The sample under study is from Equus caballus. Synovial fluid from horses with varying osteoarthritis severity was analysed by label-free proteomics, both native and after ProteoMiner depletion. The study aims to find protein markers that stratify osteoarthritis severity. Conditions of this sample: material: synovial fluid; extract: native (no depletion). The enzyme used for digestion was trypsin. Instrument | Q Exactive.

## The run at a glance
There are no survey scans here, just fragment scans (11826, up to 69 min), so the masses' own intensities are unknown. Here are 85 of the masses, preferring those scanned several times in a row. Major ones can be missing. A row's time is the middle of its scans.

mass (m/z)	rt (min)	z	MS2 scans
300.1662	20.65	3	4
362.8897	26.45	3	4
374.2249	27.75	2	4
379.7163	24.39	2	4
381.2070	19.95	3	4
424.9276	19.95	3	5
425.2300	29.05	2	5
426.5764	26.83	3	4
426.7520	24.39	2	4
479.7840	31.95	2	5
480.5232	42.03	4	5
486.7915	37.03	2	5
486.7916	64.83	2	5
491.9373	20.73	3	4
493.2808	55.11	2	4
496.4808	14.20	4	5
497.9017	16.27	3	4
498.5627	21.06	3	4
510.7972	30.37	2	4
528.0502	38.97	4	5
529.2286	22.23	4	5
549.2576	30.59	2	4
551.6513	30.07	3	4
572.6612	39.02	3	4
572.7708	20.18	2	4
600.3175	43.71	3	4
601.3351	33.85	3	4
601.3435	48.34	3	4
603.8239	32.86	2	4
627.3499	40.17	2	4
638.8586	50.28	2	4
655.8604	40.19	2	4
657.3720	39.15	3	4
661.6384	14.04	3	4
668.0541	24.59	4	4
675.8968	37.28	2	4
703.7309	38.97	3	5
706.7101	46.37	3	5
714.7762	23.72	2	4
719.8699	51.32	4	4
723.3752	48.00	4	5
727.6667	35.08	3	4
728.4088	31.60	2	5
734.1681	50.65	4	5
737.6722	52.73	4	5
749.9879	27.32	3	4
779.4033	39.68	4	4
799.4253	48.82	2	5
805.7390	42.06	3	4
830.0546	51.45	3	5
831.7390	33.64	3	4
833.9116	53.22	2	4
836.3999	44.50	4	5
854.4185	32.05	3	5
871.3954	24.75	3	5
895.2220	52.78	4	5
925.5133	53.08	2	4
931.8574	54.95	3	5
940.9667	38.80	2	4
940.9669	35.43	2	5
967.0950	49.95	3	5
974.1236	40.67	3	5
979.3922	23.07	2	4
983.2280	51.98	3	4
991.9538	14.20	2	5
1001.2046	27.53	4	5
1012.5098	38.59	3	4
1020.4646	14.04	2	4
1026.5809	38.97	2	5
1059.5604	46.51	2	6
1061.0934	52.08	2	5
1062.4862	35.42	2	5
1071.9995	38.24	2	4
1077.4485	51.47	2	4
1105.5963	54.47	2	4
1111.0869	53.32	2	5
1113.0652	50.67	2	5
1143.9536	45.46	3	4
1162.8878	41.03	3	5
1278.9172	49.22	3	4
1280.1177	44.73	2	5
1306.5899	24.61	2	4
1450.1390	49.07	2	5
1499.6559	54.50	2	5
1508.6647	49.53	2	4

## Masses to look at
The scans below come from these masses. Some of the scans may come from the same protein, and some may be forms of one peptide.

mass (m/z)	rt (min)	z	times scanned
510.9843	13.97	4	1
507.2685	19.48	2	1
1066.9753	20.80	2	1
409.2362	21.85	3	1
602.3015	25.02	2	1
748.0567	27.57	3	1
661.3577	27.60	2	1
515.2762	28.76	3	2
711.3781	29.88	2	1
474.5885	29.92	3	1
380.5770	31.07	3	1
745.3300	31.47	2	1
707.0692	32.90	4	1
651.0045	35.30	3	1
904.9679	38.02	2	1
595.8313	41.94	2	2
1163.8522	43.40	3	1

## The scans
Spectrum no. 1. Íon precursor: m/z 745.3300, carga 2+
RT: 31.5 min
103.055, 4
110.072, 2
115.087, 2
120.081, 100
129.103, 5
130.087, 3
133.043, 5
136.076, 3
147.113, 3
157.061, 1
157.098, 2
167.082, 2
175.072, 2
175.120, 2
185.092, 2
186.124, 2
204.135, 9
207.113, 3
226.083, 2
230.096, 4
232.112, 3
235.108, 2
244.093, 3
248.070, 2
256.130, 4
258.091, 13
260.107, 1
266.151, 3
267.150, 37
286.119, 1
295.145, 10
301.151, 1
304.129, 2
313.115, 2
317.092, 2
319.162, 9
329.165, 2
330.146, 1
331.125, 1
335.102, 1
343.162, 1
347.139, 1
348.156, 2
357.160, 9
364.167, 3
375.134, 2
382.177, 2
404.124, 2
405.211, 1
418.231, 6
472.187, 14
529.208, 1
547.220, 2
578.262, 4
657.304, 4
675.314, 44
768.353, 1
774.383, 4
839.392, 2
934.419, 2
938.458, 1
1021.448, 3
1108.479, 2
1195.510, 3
Best match: FFSSSC(+57.02)VPC(+57.02)VDGK 0.99
Explained peaks:
103.055, 4 <?>
110.072, 2 <?>
115.087, 2 <?>
120.081, 100 <immonium F>
129.103, 5 <y(1)-H2O>
130.087, 3 <y(1)-NH3>
133.043, 5 <immonium C(cam)>
136.076, 3 <?>
147.113, 3 <y(1)>
157.061, 1 <int. SS-H2O>
157.098, 2 <?>
167.082, 2 <?>
175.072, 2 <int. SS>
175.120, 2 <?>
185.092, 2 <?>
186.124, 2 <y(2)-H2O>
204.135, 9 <y(2)>
207.113, 3 <int. FS-CO>
226.083, 2 <?>
230.096, 4 <int. PC(+57.02)-CO>
232.112, 3 <int. C(+57.02)V-CO>
235.108, 2 <int. FS>
244.093, 3 <?>
248.070, 2 <int. SC(+57.02)>
256.130, 4 <?>
258.091, 13 <int. PC(+57.02)>
260.107, 1 <int. C(+57.02)V>
266.151, 3 <?>
267.150, 37 <a(2)>
286.119, 1 <?>
295.145, 10 <b(2)>
301.151, 1 <y(3)-H2O>
304.129, 2 <?>
313.115, 2 <?>
317.092, 2 <int. SSC(+57.02)-H2O>
319.162, 9 <y(3)>
329.165, 2 <?>
330.146, 1 <?>
331.125, 1 <?>
335.102, 1 <int. SSC(+57.02)>
343.162, 1 <?>
347.139, 1 <int. SC(+57.02)V>
348.156, 2 <?>
357.160, 9 <int. C(+57.02)VP>
364.167, 3 <b(3)-H2O>
375.134, 2 <int. C(+57.02)VD>
382.177, 2 <b(3)>
404.124, 2 <?>
405.211, 1 <?>
418.231, 6 <y(4)>
472.187, 14 <int. PC(+57.02)VD>
529.208, 1 <int. PC(+57.02)VDG>
547.220, 2 <?>
578.262, 4 <y(5)>
657.304, 4 <y(6)-H2O>
675.314, 44 <y(6)>
768.353, 1 <?>
774.383, 4 <y(7)>
839.392, 2 <?>
934.419, 2 <y(8)>
938.458, 1 <?>
1021.448, 3 <y(9)>
1108.479, 2 <y(10)>
1195.510, 3 <y(11)>

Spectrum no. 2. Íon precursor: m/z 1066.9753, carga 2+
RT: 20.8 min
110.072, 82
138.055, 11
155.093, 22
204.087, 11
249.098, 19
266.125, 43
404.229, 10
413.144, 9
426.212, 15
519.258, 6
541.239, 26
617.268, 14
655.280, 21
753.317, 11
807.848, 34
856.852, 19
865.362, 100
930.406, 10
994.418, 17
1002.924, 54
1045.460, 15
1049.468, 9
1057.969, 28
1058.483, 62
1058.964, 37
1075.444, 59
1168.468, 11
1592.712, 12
Best match: HQTVEQNTDGRNPDDWAK, carrying a sodium ion in place of a proton (+21.982 Da) at an undetermined site 0.40
Explained peaks:
110.072, 82 <immonium H>
138.055, 11 <?>
155.093, 22 <?>
204.087, 11 <?>
249.098, 19 <b(2)-NH3>
266.125, 43 <b(2)>
404.229, 10 <y(3)>
413.144, 9 <?>
426.212, 15 <?>
519.258, 6 <y(4)>
541.239, 26 <?>
617.268, 14 <b(5)>
655.280, 21 <?>
753.317, 11 <?>
807.848, 34 <b(14)^2>
856.852, 19 <b(15)-NH3^2>
865.362, 100 <b(15)^2>
930.406, 10 <?>
994.418, 17 <?>
1002.924, 54 <?>
1045.460, 15 <?>
1049.468, 9 <?>
1057.969, 28 <parent-H2O^2>
1058.483, 62 <?>
1058.964, 37 <?>
1075.444, 59 <b(9)>
1168.468, 11 <?>
1592.712, 12 <?>

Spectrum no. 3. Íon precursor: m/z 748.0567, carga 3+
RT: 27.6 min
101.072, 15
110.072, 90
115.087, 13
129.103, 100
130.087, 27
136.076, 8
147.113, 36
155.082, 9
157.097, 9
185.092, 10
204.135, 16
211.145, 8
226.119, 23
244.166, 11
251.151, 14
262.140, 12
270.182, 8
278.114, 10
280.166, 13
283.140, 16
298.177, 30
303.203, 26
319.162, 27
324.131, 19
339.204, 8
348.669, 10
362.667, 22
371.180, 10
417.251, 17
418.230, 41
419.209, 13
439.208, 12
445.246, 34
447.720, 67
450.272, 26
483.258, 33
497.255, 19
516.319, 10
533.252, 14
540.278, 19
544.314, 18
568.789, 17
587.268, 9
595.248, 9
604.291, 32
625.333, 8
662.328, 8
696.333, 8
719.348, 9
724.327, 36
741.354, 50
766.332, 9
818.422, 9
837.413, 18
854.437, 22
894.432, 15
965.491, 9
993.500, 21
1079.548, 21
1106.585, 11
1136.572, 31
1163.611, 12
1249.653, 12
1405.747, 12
Best match: KAEEEHLGVLGPQLHADVGDK 0.99
Explained peaks:
101.072, 15 <immonium Q>
110.072, 90 <immonium H>
115.087, 13 <?>
129.103, 100 <y(1)-H2O>
130.087, 27 <y(1)-NH3>
136.076, 8 <?>
147.113, 36 <y(1)>
155.082, 9 <int. GP>
157.097, 9 <int. GV>
185.092, 10 <?>
204.135, 16 <?>
211.145, 8 <?>
226.119, 23 <int. PQ>
244.166, 11 <?>
251.151, 14 <int. HL>
262.140, 12 <y(2)>
270.182, 8 <int. LGV>
278.114, 10 <?>
280.166, 13 <?>
283.140, 16 <int. GPQ>
298.177, 30 <?>
303.203, 26 <?>
319.162, 27 <y(3)>
324.131, 19 <int. HAD>
339.204, 8 <int. PQL>
348.669, 10 <?>
362.667, 22 <b(6)^2>
371.180, 10 <y(7)^2>
417.251, 17 <?>
418.230, 41 <y(4)>
419.209, 13 <b(7)^2>
439.208, 12 <b(8)-NH3^2>
445.246, 34 <?>
447.720, 67 <b(8)^2>
450.272, 26 <?>
483.258, 33 <?>
497.255, 19 <b(9)^2>
516.319, 10 <?>
533.252, 14 <y(5)>
540.278, 19 <y(10)^2>
544.314, 18 <?>
568.789, 17 <y(11)^2>
587.268, 9 <b(5)>
595.248, 9 <?>
604.291, 32 <y(6)>
625.333, 8 <y(12)^2>
662.328, 8 <int. PQLHAD>
696.333, 8 <a(6)>
719.348, 9 <?>
724.327, 36 <b(6)>
741.354, 50 <y(7)>
766.332, 9 <?>
818.422, 9 <?>
837.413, 18 <b(7)>
854.437, 22 <y(8)>
894.432, 15 <b(8)>
965.491, 9 <?>
993.500, 21 <b(9)>
1079.548, 21 <y(10)>
1106.585, 11 <b(10)>
1136.572, 31 <y(11)>
1163.611, 12 <b(11)>
1249.653, 12 <y(12)>
1405.747, 12 <y(14)>

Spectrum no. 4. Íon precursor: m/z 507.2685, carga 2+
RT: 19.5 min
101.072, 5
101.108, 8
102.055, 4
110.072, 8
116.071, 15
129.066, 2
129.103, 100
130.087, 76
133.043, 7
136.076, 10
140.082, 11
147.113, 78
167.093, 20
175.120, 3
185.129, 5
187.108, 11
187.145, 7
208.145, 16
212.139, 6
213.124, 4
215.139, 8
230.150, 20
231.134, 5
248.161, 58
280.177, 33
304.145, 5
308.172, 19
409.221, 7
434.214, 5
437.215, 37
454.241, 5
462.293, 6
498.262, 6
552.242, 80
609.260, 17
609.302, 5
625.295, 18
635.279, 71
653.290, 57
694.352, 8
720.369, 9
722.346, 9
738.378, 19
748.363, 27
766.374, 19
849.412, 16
Best match: (+57.02)-HLEDTLTK 0.60; H(+57.02)LEDTLTK 0.10
Explained peaks for the leading candidate:
101.072, 5 <?>
101.108, 8 <immonium K>
102.055, 4 <immonium E>
110.072, 8 <immonium H>
116.071, 15 <?>
129.066, 2 <?>
129.103, 100 <y(1)-H2O>
130.087, 76 <y(1)-NH3>
133.043, 7 <?>
136.076, 10 <?>
140.082, 11 <?>
147.113, 78 <y(1)>
167.093, 20 <a(1)>
175.120, 3 <?>
185.129, 5 <?>
187.108, 11 <?>
187.145, 7 <int. TL-CO>
208.145, 16 <?>
212.139, 6 <?>
213.124, 4 <?>
215.139, 8 <int. TL>
230.150, 20 <y(2)-H2O>
231.134, 5 <y(2)-NH3>
248.161, 58 <y(2)>
280.177, 33 <a(2)>
304.145, 5 <?>
308.172, 19 <b(2)>
409.221, 7 <a(3)>
434.214, 5 <b(7)^2>
437.215, 37 <b(3)>
454.241, 5 <?>
462.293, 6 <y(4)>
498.262, 6 <parent-H2O^2>
552.242, 80 <b(4)>
609.260, 17 <?>
609.302, 5 <?>
625.295, 18 <a(5)>
635.279, 71 <b(5)-H2O>
653.290, 57 <b(5)>
694.352, 8 <?>
720.369, 9 <?>
722.346, 9 <?>
738.378, 19 <a(6)>
748.363, 27 <b(6)-H2O>
766.374, 19 <b(6)>
849.412, 16 <b(7)-H2O>

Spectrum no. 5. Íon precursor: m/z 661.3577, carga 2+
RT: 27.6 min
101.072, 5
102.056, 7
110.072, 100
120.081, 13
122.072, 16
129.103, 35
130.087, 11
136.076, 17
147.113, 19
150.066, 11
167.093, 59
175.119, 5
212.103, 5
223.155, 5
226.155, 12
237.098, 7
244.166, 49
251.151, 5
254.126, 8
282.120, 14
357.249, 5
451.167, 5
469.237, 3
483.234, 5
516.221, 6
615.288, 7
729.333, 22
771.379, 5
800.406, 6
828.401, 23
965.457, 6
Best match: (+57.02)-HSSFVNVHLPK 0.45; H(+57.02)SSFVNVHLPK 0.25
Explained peaks for the leading candidate:
101.072, 5 <?>
102.056, 7 <?>
110.072, 100 <immonium H>
120.081, 13 <immonium F>
122.072, 16 <?>
129.103, 35 <y(1)-H2O>
130.087, 11 <y(1)-NH3>
136.076, 17 <?>
147.113, 19 <y(1)>
150.066, 11 <?>
167.093, 59 <a(1)>
175.119, 5 <?>
212.103, 5 <?>
223.155, 5 <int. HL-CO>
226.155, 12 <y(2)-H2O>
237.098, 7 <?>
244.166, 49 <y(2)>
251.151, 5 <int. HL>
254.126, 8 <a(2)>
282.120, 14 <b(2)>
357.249, 5 <y(3)>
451.167, 5 <?>
469.237, 3 <?>
483.234, 5 <b(8)^2>
516.221, 6 <b(4)>
615.288, 7 <b(5)>
729.333, 22 <b(6)>
771.379, 5 <?>
800.406, 6 <a(7)>
828.401, 23 <b(7)>
965.457, 6 <b(8)>

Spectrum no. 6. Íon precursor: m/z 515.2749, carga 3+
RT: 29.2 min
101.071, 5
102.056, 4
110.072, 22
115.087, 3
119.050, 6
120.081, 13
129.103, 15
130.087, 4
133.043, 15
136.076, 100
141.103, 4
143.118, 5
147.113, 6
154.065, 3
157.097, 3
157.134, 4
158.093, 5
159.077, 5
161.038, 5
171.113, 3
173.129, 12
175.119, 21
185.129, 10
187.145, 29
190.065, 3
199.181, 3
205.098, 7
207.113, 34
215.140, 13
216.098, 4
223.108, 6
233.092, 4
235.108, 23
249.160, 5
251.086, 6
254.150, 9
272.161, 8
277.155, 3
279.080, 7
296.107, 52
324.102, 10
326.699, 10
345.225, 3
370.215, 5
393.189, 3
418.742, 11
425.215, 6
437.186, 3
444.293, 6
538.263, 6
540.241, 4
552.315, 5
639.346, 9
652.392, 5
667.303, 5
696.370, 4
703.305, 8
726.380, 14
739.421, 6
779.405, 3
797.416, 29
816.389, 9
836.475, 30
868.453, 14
Best match: C(+57.02)YLASIPSHAVVAR 0.99
Explained peaks:
101.071, 5 <?>
102.056, 4 <?>
110.072, 22 <immonium H>
115.087, 3 <?>
119.050, 6 <?>
120.081, 13 <?>
129.103, 15 <?>
130.087, 4 <?>
133.043, 15 <a(1)>
136.076, 100 <immonium Y>
141.103, 4 <?>
143.118, 5 <int. AV-CO>
147.113, 6 <?>
154.065, 3 <?>
157.097, 3 <?>
157.134, 4 <int. LA-CO>
158.093, 5 <y(1)-NH3>
159.077, 5 <int. AS>
161.038, 5 <?>
171.113, 3 <int. AV>
173.129, 12 <?>
175.119, 21 <y(1)>
185.129, 10 <int. LA>
187.145, 29 <?>
190.065, 3 <?>
199.181, 3 <?>
205.098, 7 <?>
207.113, 34 <?>
215.140, 13 <?>
216.098, 4 <?>
223.108, 6 <?>
233.092, 4 <?>
235.108, 23 <?>
249.160, 5 <int. YL-CO>
251.086, 6 <?>
254.150, 9 <int. LAS-H2O>
272.161, 8 <int. LAS>
277.155, 3 <int. YL>
279.080, 7 <?>
296.107, 52 <a(2)>
324.102, 10 <b(2)>
326.699, 10 <y(6)^2>
345.225, 3 <y(3)>
370.215, 5 <y(7)^2>
393.189, 3 <int. PSHA>
418.742, 11 <y(8)^2>
425.215, 6 <?>
437.186, 3 <b(3)>
444.293, 6 <y(4)>
538.263, 6 <?>
540.241, 4 <?>
552.315, 5 <?>
639.346, 9 <?>
652.392, 5 <y(6)>
667.303, 5 <?>
696.370, 4 <?>
703.305, 8 <?>
726.380, 14 <?>
739.421, 6 <y(7)>
779.405, 3 <?>
797.416, 29 <?>
816.389, 9 <?>
836.475, 30 <y(8)>
868.453, 14 <?>

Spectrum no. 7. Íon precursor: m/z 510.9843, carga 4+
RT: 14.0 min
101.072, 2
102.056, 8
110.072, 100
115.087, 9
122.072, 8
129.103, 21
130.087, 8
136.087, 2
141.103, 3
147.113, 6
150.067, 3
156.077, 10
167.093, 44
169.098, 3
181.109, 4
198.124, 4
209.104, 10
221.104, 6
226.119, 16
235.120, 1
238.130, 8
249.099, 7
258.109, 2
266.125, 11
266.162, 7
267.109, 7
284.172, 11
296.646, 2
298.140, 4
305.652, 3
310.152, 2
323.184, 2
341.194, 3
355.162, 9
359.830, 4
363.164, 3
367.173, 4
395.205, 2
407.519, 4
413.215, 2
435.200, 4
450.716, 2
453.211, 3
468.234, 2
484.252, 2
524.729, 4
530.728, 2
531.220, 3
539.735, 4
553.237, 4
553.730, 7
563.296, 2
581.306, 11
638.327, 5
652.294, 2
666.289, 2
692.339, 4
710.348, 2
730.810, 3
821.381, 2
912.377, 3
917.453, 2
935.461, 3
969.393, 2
Best match: HATK(+58.01)DDNEHPQEPAEHK 0.70
Explained peaks:
101.072, 2 <immonium Q>
102.056, 8 <immonium E>
110.072, 100 <immonium H>
115.087, 9 <?>
122.072, 8 <?>
129.103, 21 <y(1)-H2O>
130.087, 8 <y(1)-NH3>
136.087, 2 <?>
141.103, 3 <int. PA-CO>
147.113, 6 <y(1)>
150.067, 3 <?>
156.077, 10 <?>
167.093, 44 <?>
169.098, 3 <int. PA>
181.109, 4 <a(2)>
198.124, 4 <int. PQ-CO>
209.104, 10 <b(2)>
221.104, 6 <?>
226.119, 16 <int. PQ>
235.120, 1 <int. HP>
238.130, 8 <?>
249.099, 7 <int. EH-H2O>
258.109, 2 <int. QE>
266.125, 11 <?>
266.162, 7 <y(2)-H2O>
267.109, 7 <int. EH>
284.172, 11 <y(2)>
296.646, 2 <?>
298.140, 4 <int. EPA>
305.652, 3 <?>
310.152, 2 <b(3)>
323.184, 2 <?>
341.194, 3 <?>
355.162, 9 <int. PQE>
359.830, 4 <?>
363.164, 3 <?>
367.173, 4 <?>
395.205, 2 <y(3)-H2O>
407.519, 4 <?>
413.215, 2 <y(3)>
435.200, 4 <int. PAEH>
450.716, 2 <?>
453.211, 3 <?>
468.234, 2 <y(8)^2>
484.252, 2 <y(4)>
524.729, 4 <?>
530.728, 2 <?>
531.220, 3 <?>
539.735, 4 <?>
553.237, 4 <?>
553.730, 7 <b(9)^2>
563.296, 2 <y(5)-H2O>
581.306, 11 <y(5)>
638.327, 5 <?>
652.294, 2 <int. PQEPAE>
666.289, 2 <b(11)^2>
692.339, 4 <y(6)-H2O>
710.348, 2 <y(6)>
730.810, 3 <b(12)^2>
821.381, 2 <y(7)-NH3>
912.377, 3 <?>
917.453, 2 <y(8)-H2O>
935.461, 3 <y(8)>
969.393, 2 <b(8)>

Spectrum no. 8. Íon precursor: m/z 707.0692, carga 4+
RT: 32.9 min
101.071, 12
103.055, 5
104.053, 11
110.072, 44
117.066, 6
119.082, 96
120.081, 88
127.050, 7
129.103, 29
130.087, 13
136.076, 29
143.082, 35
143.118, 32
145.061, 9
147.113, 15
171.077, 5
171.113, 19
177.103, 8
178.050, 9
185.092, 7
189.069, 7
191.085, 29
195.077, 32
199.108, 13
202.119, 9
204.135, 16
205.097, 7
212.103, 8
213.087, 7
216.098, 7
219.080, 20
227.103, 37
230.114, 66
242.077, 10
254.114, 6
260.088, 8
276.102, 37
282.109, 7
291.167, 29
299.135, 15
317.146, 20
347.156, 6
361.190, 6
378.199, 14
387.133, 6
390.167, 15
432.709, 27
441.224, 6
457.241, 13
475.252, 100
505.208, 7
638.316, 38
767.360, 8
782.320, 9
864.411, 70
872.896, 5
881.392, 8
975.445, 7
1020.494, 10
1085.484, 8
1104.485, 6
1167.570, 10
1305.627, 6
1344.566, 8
Best match: TQSMGLGSDGFTDSHHFGVPEYPSSGK 0.99
Explained peaks:
101.071, 12 <immonium Q>
103.055, 5 <?>
104.053, 11 <immonium M>
110.072, 44 <immonium H>
117.066, 6 <int. GS-CO>
119.082, 96 <?>
120.081, 88 <immonium F>
127.050, 7 <int. GS-H2O>
129.103, 29 <y(1)-H2O>
130.087, 13 <y(1)-NH3>
136.076, 29 <immonium Y>
143.082, 35 <?>
143.118, 32 <int. GL-CO>
145.061, 9 <int. GS>
147.113, 15 <y(1)>
171.077, 5 <?>
171.113, 19 <int. GL>
177.103, 8 <int. GF-CO>
178.050, 9 <?>
185.092, 7 <int. PS>
189.069, 7 <int. MG>
191.085, 29 <int. SM-CO>
195.077, 32 <?>
199.108, 13 <int. PE-CO>
202.119, 9 <a(2)>
204.135, 16 <y(2)>
205.097, 7 <int. GF>
212.103, 8 <b(2)-H2O>
213.087, 7 <b(2)-NH3>
216.098, 7 <int. QS>
219.080, 20 <int. SM>
227.103, 37 <int. PE>
230.114, 66 <b(2)>
242.077, 10 <int. GSD-H2O>
254.114, 6 <?>
260.088, 8 <int. GSD>
276.102, 37 <int. SMG>
282.109, 7 <?>
291.167, 29 <y(3)>
299.135, 15 <b(3)-H2O>
317.146, 20 <b(3)>
347.156, 6 <?>
361.190, 6 <?>
378.199, 14 <y(4)>
387.133, 6 <?>
390.167, 15 <int. PEY>
432.709, 27 <y(8)^2>
441.224, 6 <int. HFGV>
457.241, 13 <y(5)-H2O>
475.252, 100 <y(5)>
505.208, 7 <b(5)>
638.316, 38 <y(6)>
767.360, 8 <y(7)>
782.320, 9 <?>
864.411, 70 <y(8)>
872.896, 5 <y(16)^2>
881.392, 8 <?>
975.445, 7 <?>
1020.494, 10 <y(10)>
1085.484, 8 <?>
1104.485, 6 <y(21)^2>
1167.570, 10 <y(11)>
1305.627, 6 <?>
1344.566, 8 <?>

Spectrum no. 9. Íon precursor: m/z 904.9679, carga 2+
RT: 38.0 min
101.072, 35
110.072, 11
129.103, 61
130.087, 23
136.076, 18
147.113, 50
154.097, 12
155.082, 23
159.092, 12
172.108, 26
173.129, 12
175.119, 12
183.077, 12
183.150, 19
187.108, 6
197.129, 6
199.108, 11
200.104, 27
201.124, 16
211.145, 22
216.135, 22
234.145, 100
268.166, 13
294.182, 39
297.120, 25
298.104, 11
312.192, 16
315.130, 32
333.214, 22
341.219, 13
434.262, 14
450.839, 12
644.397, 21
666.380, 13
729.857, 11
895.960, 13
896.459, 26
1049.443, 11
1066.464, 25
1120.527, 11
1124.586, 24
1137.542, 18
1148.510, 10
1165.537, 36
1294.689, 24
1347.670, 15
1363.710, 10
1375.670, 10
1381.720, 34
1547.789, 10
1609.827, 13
Best match: QADLSGITEEVPLTVSK with a sodium ion in place of a proton (+21.982 Da) (unlocalised) 0.90
Explained peaks:
101.072, 35 <a(1)>
110.072, 11 <?>
129.103, 61 <y(1)-H2O>
130.087, 23 <y(1)-NH3>
136.076, 18 <?>
147.113, 50 <y(1)>
154.097, 12 <?>
155.082, 23 <?>
159.092, 12 <?>
172.108, 26 <a(2)>
173.129, 12 <int. LS-CO>
175.119, 12 <?>
183.077, 12 <b(2)-NH3>
183.150, 19 <int. PL-CO>
187.108, 6 <int. VS>
197.129, 6 <int. VP>
199.108, 11 <?>
200.104, 27 <b(2)>
201.124, 16 <int. LS>
211.145, 22 <int. PL>
216.135, 22 <y(2)-H2O>
234.145, 100 <y(2)>
268.166, 13 <?>
294.182, 39 <int. PLT-H2O>
297.120, 25 <b(3)-H2O>
298.104, 11 <b(3)-NH3>
312.192, 16 <int. PLT>
315.130, 32 <b(3)>
333.214, 22 <y(3)>
341.219, 13 <?>
434.262, 14 <y(4)>
450.839, 12 <?>
644.397, 21 <y(6)>
666.380, 13 <?>
729.857, 11 <?>
895.960, 13 <parent-H2O^2>
896.459, 26 <parent-NH3^2>
1049.443, 11 <b(10)-NH3>
1066.464, 25 <b(10)>
1120.527, 11 <?>
1124.586, 24 <y(10)>
1137.542, 18 <a(11)>
1148.510, 10 <b(11)-NH3>
1165.537, 36 <b(11)>
1294.689, 24 <y(12)>
1347.670, 15 <a(13)>
1363.710, 10 <y(13)-H2O>
1375.670, 10 <b(13)>
1381.720, 34 <y(13)>
1547.789, 10 <?>
1609.827, 13 <y(15)>

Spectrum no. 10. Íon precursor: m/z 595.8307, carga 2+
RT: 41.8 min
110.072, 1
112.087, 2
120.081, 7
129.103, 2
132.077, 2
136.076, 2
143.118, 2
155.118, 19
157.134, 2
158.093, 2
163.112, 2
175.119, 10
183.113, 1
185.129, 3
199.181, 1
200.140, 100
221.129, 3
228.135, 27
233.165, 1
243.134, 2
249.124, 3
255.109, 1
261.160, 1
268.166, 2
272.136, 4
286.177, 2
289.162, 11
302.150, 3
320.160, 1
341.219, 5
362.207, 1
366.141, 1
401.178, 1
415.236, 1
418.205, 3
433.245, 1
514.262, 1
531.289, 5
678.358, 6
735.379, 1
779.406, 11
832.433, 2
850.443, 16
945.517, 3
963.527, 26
Best match: (+57.02)-GILATFLENR 0.70
Explained peaks:
110.072, 1 <?>
112.087, 2 <immonium R-NH3>
120.081, 7 <immonium F>
129.103, 2 <?>
132.077, 2 <?>
136.076, 2 <?>
143.118, 2 <?>
155.118, 19 <?>
157.134, 2 <int. LA-CO>
158.093, 2 <y(1)-NH3>
163.112, 2 <?>
175.119, 10 <y(1)>
183.113, 1 <?>
185.129, 3 <int. LA>
199.181, 1 <?>
200.140, 100 <a(2)>
221.129, 3 <int. TF-CO>
228.135, 27 <b(2)>
233.165, 1 <int. FL-CO>
243.134, 2 <int. LE>
249.124, 3 <int. TF>
255.109, 1 <?>
261.160, 1 <int. FL>
268.166, 2 <int. LAT-H2O>
272.136, 4 <y(2)-NH3>
286.177, 2 <int. LAT>
289.162, 11 <y(2)>
302.150, 3 <int. ATF-H2O>
320.160, 1 <int. ATF>
341.219, 5 <b(3)>
362.207, 1 <int. TFL>
366.141, 1 <?>
401.178, 1 <y(3)-NH3>
415.236, 1 <?>
418.205, 3 <y(3)>
433.245, 1 <int. LATF>
514.262, 1 <y(4)-NH3>
531.289, 5 <y(4)>
678.358, 6 <y(5)>
735.379, 1 <?>
779.406, 11 <y(6)>
832.433, 2 <y(7)-H2O>
850.443, 16 <y(7)>
945.517, 3 <y(8)-H2O>
963.527, 26 <y(8)>

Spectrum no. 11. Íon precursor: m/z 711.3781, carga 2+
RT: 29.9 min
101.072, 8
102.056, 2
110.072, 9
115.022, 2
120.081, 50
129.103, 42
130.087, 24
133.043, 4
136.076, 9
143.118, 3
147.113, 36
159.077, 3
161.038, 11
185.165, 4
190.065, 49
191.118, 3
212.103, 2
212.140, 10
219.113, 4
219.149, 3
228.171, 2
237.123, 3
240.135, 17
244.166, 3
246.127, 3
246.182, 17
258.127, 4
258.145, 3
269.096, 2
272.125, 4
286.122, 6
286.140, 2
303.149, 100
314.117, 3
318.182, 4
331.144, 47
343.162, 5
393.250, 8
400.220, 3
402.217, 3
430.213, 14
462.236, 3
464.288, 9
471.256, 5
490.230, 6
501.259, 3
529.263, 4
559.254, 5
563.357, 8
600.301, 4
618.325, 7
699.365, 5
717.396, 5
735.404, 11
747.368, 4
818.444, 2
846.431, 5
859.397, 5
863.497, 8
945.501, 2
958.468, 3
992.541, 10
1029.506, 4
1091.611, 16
Best match: (+57.02)-C(+57.02)LVEKGDVAFVK 0.60
Explained peaks:
101.072, 8 <?>
102.056, 2 <immonium E>
110.072, 9 <?>
115.022, 2 <?>
120.081, 50 <immonium F>
129.103, 42 <y(1)-H2O>
130.087, 24 <y(1)-NH3>
133.043, 4 <immonium C(cam)>
136.076, 9 <?>
143.118, 3 <?>
147.113, 36 <y(1)>
159.077, 3 <?>
161.038, 11 <?>
185.165, 4 <?>
190.065, 49 <a(1)>
191.118, 3 <int. AF-CO>
212.103, 2 <?>
212.140, 10 <?>
219.113, 4 <int. AF>
219.149, 3 <?>
228.171, 2 <y(2)-H2O>
237.123, 3 <?>
240.135, 17 <int. EK-H2O>
244.166, 3 <?>
246.127, 3 <?>
246.182, 17 <y(2)>
258.127, 4 <?>
258.145, 3 <int. EK>
269.096, 2 <?>
272.125, 4 <int. GDV>
286.122, 6 <?>
286.140, 2 <int. DVA>
303.149, 100 <a(2)>
314.117, 3 <?>
318.182, 4 <int. VAF>
331.144, 47 <b(2)>
343.162, 5 <int. GDVA>
393.250, 8 <y(3)>
400.220, 3 <int. KGDV>
402.217, 3 <a(3)>
430.213, 14 <b(3)>
462.236, 3 <?>
464.288, 9 <y(4)>
471.256, 5 <?>
490.230, 6 <?>
501.259, 3 <?>
529.263, 4 <?>
559.254, 5 <b(4)>
563.357, 8 <y(5)>
600.301, 4 <?>
618.325, 7 <?>
699.365, 5 <?>
717.396, 5 <y(7)-H2O>
735.404, 11 <y(7)>
747.368, 4 <?>
818.444, 2 <?>
846.431, 5 <?>
859.397, 5 <b(7)>
863.497, 8 <y(8)>
945.501, 2 <?>
958.468, 3 <b(8)>
992.541, 10 <y(9)>
1029.506, 4 <b(9)>
1091.611, 16 <y(10)>

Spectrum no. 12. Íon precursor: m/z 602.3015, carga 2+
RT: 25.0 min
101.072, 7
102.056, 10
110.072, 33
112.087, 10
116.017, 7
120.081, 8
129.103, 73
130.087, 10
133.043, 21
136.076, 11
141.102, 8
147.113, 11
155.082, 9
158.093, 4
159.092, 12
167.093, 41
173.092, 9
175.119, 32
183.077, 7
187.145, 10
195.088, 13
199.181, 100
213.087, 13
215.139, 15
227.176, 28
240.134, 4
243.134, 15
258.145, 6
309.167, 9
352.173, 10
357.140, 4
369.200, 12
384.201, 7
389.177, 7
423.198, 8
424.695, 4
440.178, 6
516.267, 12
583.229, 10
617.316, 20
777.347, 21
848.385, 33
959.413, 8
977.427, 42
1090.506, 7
Best match: LLEAC(+57.02)TFH(+57.02)R 0.90
Explained peaks:
101.072, 7 <?>
102.056, 10 <immonium E>
110.072, 33 <immonium H>
112.087, 10 <immonium R-NH3>
116.017, 7 <?>
120.081, 8 <immonium F>
129.103, 73 <?>
130.087, 10 <?>
133.043, 21 <immonium C(cam)>
136.076, 11 <?>
141.102, 8 <?>
147.113, 11 <?>
155.082, 9 <?>
158.093, 4 <y(1)-NH3>
159.092, 12 <?>
167.093, 41 <?>
173.092, 9 <?>
175.119, 32 <y(1)>
183.077, 7 <?>
187.145, 10 <?>
195.088, 13 <?>
199.181, 100 <a(2)>
213.087, 13 <?>
215.139, 15 <int. LE-CO>
227.176, 28 <b(2)>
240.134, 4 <?>
243.134, 15 <int. LE>
258.145, 6 <?>
309.167, 9 <?>
352.173, 10 <y(2)-NH3>
357.140, 4 <?>
369.200, 12 <y(2)>
384.201, 7 <?>
389.177, 7 <y(5)^2>
423.198, 8 <?>
424.695, 4 <y(6)^2>
440.178, 6 <?>
516.267, 12 <y(3)>
583.229, 10 <?>
617.316, 20 <y(4)>
777.347, 21 <y(5)>
848.385, 33 <y(6)>
959.413, 8 <y(7)-H2O>
977.427, 42 <y(7)>
1090.506, 7 <y(8)>

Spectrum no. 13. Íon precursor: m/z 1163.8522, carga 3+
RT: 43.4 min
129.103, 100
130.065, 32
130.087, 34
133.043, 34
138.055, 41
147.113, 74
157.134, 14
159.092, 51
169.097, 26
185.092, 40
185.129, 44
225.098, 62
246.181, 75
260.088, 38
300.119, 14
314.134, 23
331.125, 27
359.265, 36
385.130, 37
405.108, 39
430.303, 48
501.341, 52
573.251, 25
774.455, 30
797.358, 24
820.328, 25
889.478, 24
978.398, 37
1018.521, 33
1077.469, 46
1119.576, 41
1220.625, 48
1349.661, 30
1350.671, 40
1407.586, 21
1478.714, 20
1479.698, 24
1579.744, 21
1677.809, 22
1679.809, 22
Best match: TKC(+57.02)DEWSAVSGDALEC(+57.02)TTEETTEDC(+57.02)IAAIVK 0.99
Explained peaks:
129.103, 100 <y(1)-H2O>
130.065, 32 <?>
130.087, 34 <y(1)-NH3>
133.043, 34 <immonium C(cam)>
138.055, 41 <?>
147.113, 74 <y(1)>
157.134, 14 <int. AL-CO>
159.092, 51 <immonium W>
169.097, 26 <?>
185.092, 40 <?>
185.129, 44 <int. AL>
225.098, 62 <?>
246.181, 75 <y(2)>
260.088, 38 <int. SGD>
300.119, 14 <?>
314.134, 23 <?>
331.125, 27 <int. SGDA>
359.265, 36 <y(3)>
385.130, 37 <?>
405.108, 39 <int. C(+57.02)DE>
430.303, 48 <y(4)>
501.341, 52 <y(5)>
573.251, 25 <?>
774.455, 30 <y(7)>
797.358, 24 <?>
820.328, 25 <b(6)>
889.478, 24 <y(8)>
978.398, 37 <b(8)>
1018.521, 33 <y(9)>
1077.469, 46 <b(9)>
1119.576, 41 <y(10)>
1220.625, 48 <y(11)>
1349.661, 30 <y(12)>
1350.671, 40 <y(12) isotope>
1407.586, 21 <b(13)>
1478.714, 20 <y(13)>
1479.698, 24 <?>
1579.744, 21 <y(14)>
1677.809, 22 <?>
1679.809, 22 <?>

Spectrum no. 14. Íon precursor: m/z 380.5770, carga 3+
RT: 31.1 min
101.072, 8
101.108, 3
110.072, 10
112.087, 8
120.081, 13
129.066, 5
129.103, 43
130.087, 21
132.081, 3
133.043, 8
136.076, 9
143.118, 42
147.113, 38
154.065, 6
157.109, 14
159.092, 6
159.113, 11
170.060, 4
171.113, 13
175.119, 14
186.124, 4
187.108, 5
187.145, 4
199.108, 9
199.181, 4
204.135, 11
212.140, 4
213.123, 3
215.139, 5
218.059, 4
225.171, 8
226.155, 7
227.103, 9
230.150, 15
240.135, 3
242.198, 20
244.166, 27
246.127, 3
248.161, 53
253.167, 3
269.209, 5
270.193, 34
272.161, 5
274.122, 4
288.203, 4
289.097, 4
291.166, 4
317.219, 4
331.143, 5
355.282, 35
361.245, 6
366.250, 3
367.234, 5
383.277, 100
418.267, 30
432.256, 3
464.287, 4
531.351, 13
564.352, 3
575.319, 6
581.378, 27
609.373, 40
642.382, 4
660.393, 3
Best match: RILPELGITK 0.99
Explained peaks:
101.072, 8 <?>
101.108, 3 <immonium K>
110.072, 10 <?>
112.087, 8 <immonium R-NH3>
120.081, 13 <?>
129.066, 5 <?>
129.103, 43 <y(1)-H2O>
130.087, 21 <y(1)-NH3>
132.081, 3 <?>
133.043, 8 <?>
136.076, 9 <?>
143.118, 42 <int. LG-CO>
147.113, 38 <y(1)>
154.065, 6 <?>
157.109, 14 <?>
159.092, 6 <?>
159.113, 11 <?>
170.060, 4 <?>
171.113, 13 <int. LG>
175.119, 14 <?>
186.124, 4 <?>
187.108, 5 <?>
187.145, 4 <int. IT-CO>
199.108, 9 <int. PE-CO>
199.181, 4 <?>
204.135, 11 <?>
212.140, 4 <?>
213.123, 3 <?>
215.139, 5 <int. IT>
218.059, 4 <?>
225.171, 8 <?>
226.155, 7 <?>
227.103, 9 <int. PE>
230.150, 15 <y(2)-H2O>
240.135, 3 <?>
242.198, 20 <a(2)>
244.166, 27 <?>
246.127, 3 <?>
248.161, 53 <y(2)>
253.167, 3 <b(2)-NH3>
269.209, 5 <?>
270.193, 34 <b(2)>
272.161, 5 <int. GIT>
274.122, 4 <?>
288.203, 4 <?>
289.097, 4 <?>
291.166, 4 <?>
317.219, 4 <?>
331.143, 5 <?>
355.282, 35 <a(3)>
361.245, 6 <y(3)>
366.250, 3 <b(3)-NH3>
367.234, 5 <?>
383.277, 100 <b(3)>
418.267, 30 <y(4)>
432.256, 3 <?>
464.287, 4 <?>
531.351, 13 <y(5)>
564.352, 3 <?>
575.319, 6 <?>
581.378, 27 <a(5)>
609.373, 40 <b(5)>
642.382, 4 <y(6)-H2O>
660.393, 3 <y(6)>

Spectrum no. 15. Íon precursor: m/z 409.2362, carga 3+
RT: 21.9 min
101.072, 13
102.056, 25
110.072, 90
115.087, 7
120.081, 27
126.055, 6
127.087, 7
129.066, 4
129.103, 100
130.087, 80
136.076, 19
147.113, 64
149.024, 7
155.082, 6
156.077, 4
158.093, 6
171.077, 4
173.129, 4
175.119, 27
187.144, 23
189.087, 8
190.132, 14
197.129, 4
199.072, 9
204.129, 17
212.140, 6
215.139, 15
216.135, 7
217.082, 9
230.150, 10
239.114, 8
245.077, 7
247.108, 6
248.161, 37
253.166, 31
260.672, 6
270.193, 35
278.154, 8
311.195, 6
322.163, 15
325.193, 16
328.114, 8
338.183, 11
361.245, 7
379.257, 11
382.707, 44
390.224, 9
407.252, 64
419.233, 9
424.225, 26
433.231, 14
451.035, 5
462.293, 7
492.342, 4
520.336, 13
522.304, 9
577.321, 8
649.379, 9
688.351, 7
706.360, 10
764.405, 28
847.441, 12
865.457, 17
Best match: LRHLEDTLTK 0.99
Explained peaks:
101.072, 13 <?>
102.056, 25 <immonium E>
110.072, 90 <immonium H>
115.087, 7 <?>
120.081, 27 <?>
126.055, 6 <?>
127.087, 7 <b(2)-NH3^2>
129.066, 4 <?>
129.103, 100 <y(1)-H2O>
130.087, 80 <y(1)-NH3>
136.076, 19 <?>
147.113, 64 <y(1)>
149.024, 7 <?>
155.082, 6 <?>
156.077, 4 <?>
158.093, 6 <?>
171.077, 4 <?>
173.129, 4 <?>
175.119, 27 <?>
187.144, 23 <int. TL-CO>
189.087, 8 <int. DT-CO>
190.132, 14 <?>
197.129, 4 <int. TL-H2O>
199.072, 9 <int. DT-H2O>
204.129, 17 <b(3)^2>
212.140, 6 <?>
215.139, 15 <int. TL>
216.135, 7 <?>
217.082, 9 <int. DT>
230.150, 10 <y(2)-H2O>
239.114, 8 <?>
245.077, 7 <int. ED>
247.108, 6 <?>
248.161, 37 <y(2)>
253.166, 31 <b(2)-NH3>
260.672, 6 <b(4)^2>
270.193, 35 <b(2)>
278.154, 8 <?>
311.195, 6 <?>
322.163, 15 <?>
325.193, 16 <b(5)^2>
328.114, 8 <?>
338.183, 11 <?>
361.245, 7 <y(3)>
379.257, 11 <a(3)>
382.707, 44 <b(6)^2>
390.224, 9 <b(3)-NH3>
407.252, 64 <b(3)>
419.233, 9 <?>
424.225, 26 <b(7)-H2O^2>
433.231, 14 <b(7)^2>
451.035, 5 <?>
462.293, 7 <y(4)>
492.342, 4 <a(4)>
520.336, 13 <b(4)>
522.304, 9 <?>
577.321, 8 <y(5)>
649.379, 9 <b(5)>
688.351, 7 <y(6)-H2O>
706.360, 10 <y(6)>
764.405, 28 <b(6)>
847.441, 12 <b(7)-H2O>
865.457, 17 <b(7)>

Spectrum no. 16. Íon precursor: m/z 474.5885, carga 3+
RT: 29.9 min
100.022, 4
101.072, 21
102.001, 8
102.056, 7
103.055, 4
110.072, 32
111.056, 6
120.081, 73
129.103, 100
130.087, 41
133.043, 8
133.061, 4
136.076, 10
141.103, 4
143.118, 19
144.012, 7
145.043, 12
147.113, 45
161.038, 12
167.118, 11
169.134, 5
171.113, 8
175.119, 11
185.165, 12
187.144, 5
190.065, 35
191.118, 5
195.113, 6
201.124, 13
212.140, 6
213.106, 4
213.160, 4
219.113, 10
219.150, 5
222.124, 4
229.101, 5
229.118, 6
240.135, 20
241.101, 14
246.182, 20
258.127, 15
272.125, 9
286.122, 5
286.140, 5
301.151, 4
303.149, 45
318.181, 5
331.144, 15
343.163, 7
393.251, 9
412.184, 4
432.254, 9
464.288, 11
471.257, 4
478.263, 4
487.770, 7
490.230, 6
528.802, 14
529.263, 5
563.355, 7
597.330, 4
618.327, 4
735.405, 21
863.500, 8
Best match: (+57.02)-C(+57.02)LVEKGDVAFVK 0.55
Explained peaks:
100.022, 4 <?>
101.072, 21 <?>
102.001, 8 <?>
102.056, 7 <immonium E>
103.055, 4 <?>
110.072, 32 <?>
111.056, 6 <?>
120.081, 73 <immonium F>
129.103, 100 <y(1)-H2O>
130.087, 41 <y(1)-NH3>
133.043, 8 <immonium C(cam)>
133.061, 4 <?>
136.076, 10 <?>
141.103, 4 <?>
143.118, 19 <int. VA-CO>
144.012, 7 <?>
145.043, 12 <?>
147.113, 45 <y(1)>
161.038, 12 <?>
167.118, 11 <?>
169.134, 5 <?>
171.113, 8 <int. VA>
175.119, 11 <?>
185.165, 12 <int. LV-CO>
187.144, 5 <?>
190.065, 35 <a(1)>
191.118, 5 <int. AF-CO>
195.113, 6 <?>
201.124, 13 <int. VE-CO>
212.140, 6 <?>
213.106, 4 <?>
213.160, 4 <int. LV>
219.113, 10 <int. AF>
219.150, 5 <?>
222.124, 4 <?>
229.101, 5 <?>
229.118, 6 <int. VE>
240.135, 20 <?>
241.101, 14 <?>
246.182, 20 <y(2)>
258.127, 15 <?>
272.125, 9 <int. GDV>
286.122, 5 <?>
286.140, 5 <int. DVA>
301.151, 4 <int. KGD>
303.149, 45 <a(2)>
318.181, 5 <int. VAF>
331.144, 15 <b(2)>
343.163, 7 <int. GDVA>
393.251, 9 <y(3)>
412.184, 4 <?>
432.254, 9 <y(8)^2>
464.288, 11 <y(4)>
471.257, 4 <?>
478.263, 4 <?>
487.770, 7 <y(9)-H2O^2>
490.230, 6 <?>
528.802, 14 <?>
529.263, 5 <?>
563.355, 7 <y(5)>
597.330, 4 <?>
618.327, 4 <?>
735.405, 21 <y(7)>
863.500, 8 <y(8)>

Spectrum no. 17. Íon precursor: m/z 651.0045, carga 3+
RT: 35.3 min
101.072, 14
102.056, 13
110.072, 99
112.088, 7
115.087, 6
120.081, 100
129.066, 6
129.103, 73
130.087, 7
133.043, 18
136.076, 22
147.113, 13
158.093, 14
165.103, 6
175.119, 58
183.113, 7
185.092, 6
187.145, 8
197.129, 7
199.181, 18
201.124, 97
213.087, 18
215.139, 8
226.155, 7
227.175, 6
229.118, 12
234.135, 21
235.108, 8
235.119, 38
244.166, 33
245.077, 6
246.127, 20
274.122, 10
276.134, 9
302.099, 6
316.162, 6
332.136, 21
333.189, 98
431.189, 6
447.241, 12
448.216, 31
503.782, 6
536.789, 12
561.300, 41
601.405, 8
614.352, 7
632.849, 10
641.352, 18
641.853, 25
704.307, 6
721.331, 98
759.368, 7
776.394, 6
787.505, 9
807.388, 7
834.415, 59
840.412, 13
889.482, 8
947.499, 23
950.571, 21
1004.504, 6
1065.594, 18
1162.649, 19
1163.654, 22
Best match: N(+0.98)LKKEDFQLLC(+57.02)LDGTR 0.98
Explained peaks:
101.072, 14 <immonium Q>
102.056, 13 <immonium E>
110.072, 99 <?>
112.088, 7 <immonium R-NH3>
115.087, 6 <?>
120.081, 100 <immonium F>
129.066, 6 <?>
129.103, 73 <?>
130.087, 7 <?>
133.043, 18 <immonium C(cam)>
136.076, 22 <?>
147.113, 13 <?>
158.093, 14 <y(1)-NH3>
165.103, 6 <?>
175.119, 58 <y(1)>
183.113, 7 <?>
185.092, 6 <?>
187.145, 8 <?>
197.129, 7 <?>
199.181, 18 <int. LL-CO>
201.124, 97 <a(2)>
213.087, 18 <?>
215.139, 8 <?>
226.155, 7 <?>
227.175, 6 <int. LL>
229.118, 12 <b(2)>
234.135, 21 <?>
235.108, 8 <?>
235.119, 38 <?>
244.166, 33 <?>
245.077, 6 <int. ED>
246.127, 20 <int. LC(+57.02)-CO>
274.122, 10 <int. LC(+57.02)>
276.134, 9 <int. FQ>
302.099, 6 <?>
316.162, 6 <y(3)-NH3>
332.136, 21 <?>
333.189, 98 <y(3)>
431.189, 6 <y(4)-NH3>
447.241, 12 <?>
448.216, 31 <y(4)>
503.782, 6 <?>
536.789, 12 <?>
561.300, 41 <y(5)>
601.405, 8 <?>
614.352, 7 <b(5)>
632.849, 10 <?>
641.352, 18 <?>
641.853, 25 <?>
704.307, 6 <y(6)-NH3>
721.331, 98 <y(6)>
759.368, 7 <?>
776.394, 6 <?>
787.505, 9 <?>
807.388, 7 <?>
834.415, 59 <y(7)>
840.412, 13 <?>
889.482, 8 <?>
947.499, 23 <y(8)>
950.571, 21 <?>
1004.504, 6 <b(8)>
1065.594, 18 <?>
1162.649, 19 <?>
1163.654, 22 <?>

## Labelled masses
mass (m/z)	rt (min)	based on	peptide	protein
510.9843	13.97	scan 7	HATK(+58.01)DDNEHPQEPAEHK (uncertain)	SERPINA1, if the peptide is right
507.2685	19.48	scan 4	(+57.02)-HLEDTLTK (uncertain)	SERPINA1, if the peptide is right
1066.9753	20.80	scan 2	HQTVEQNTDGRNPDDWAK with a sodium ion in place of a proton (+21.982 Da); the site is not settled (only a guess)	TF, if the peptide is right
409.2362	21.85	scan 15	LRHLEDTLTK	a variant or close relative of SERPINA1
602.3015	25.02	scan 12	LLEAC(+57.02)TFH(+57.02)R	TF
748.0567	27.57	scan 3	KAEEEHLGVLGPQLHADVGDK	Ceruloplasmin (F6PQ46)
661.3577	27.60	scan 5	(+57.02)-HSSFVNVHLPK (only a guess)	SERPINA1, if the peptide is right
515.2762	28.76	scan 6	C(+57.02)YLASIPSHAVVAR	TF
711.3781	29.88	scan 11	(+57.02)-C(+57.02)LVEKGDVAFVK (uncertain)	TF, if the peptide is right
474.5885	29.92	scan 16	(+57.02)-C(+57.02)LVEKGDVAFVK (uncertain)	TF, if the peptide is right
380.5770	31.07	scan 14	RILPELGITK	SERPINA1
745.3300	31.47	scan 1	FFSSSC(+57.02)VPC(+57.02)VDGK	Transferrin (F6PKE1)
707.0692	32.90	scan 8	TQSMGLGSDGFTDSHHFGVPEYPSSGK	FGA
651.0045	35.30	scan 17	N(+0.98)LKKEDFQLLC(+57.02)LDGTR	Transferrin (F6PKE1)
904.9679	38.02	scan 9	QADLSGITEEVPLTVSK + a sodium ion in place of a proton (+21.982 Da) (site open)	SERPINA1
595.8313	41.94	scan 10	(+57.02)-GILATFLENR (uncertain)	SERPINA1, if the peptide is right
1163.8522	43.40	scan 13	TKC(+57.02)DEWSAVSGDALEC(+57.02)TTEETTEDC(+57.02)IAAIVK	Transferrin (F6PKE1)

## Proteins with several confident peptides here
- Scans 1, 13 and 17: 3 peptides of Transferrin (TF, F6PKE1). These scans cover residues 123-135, 322-352 and 531-546 of its 656 residues.
- Scans 6 and 12: 2 peptides of Serotransferrin (TF, P27425). These scans cover residues 262-275 and 697-705 of its 706 residues. Scans 2, 11 and 16 may belong here too.
- Scans 9, 14 and 15: 3 peptides of Serpin family A member 1 (SERPINA1, A0A5F5PRE7) or of its close relatives. Scans 4, 5, 7 and 10 may belong here too.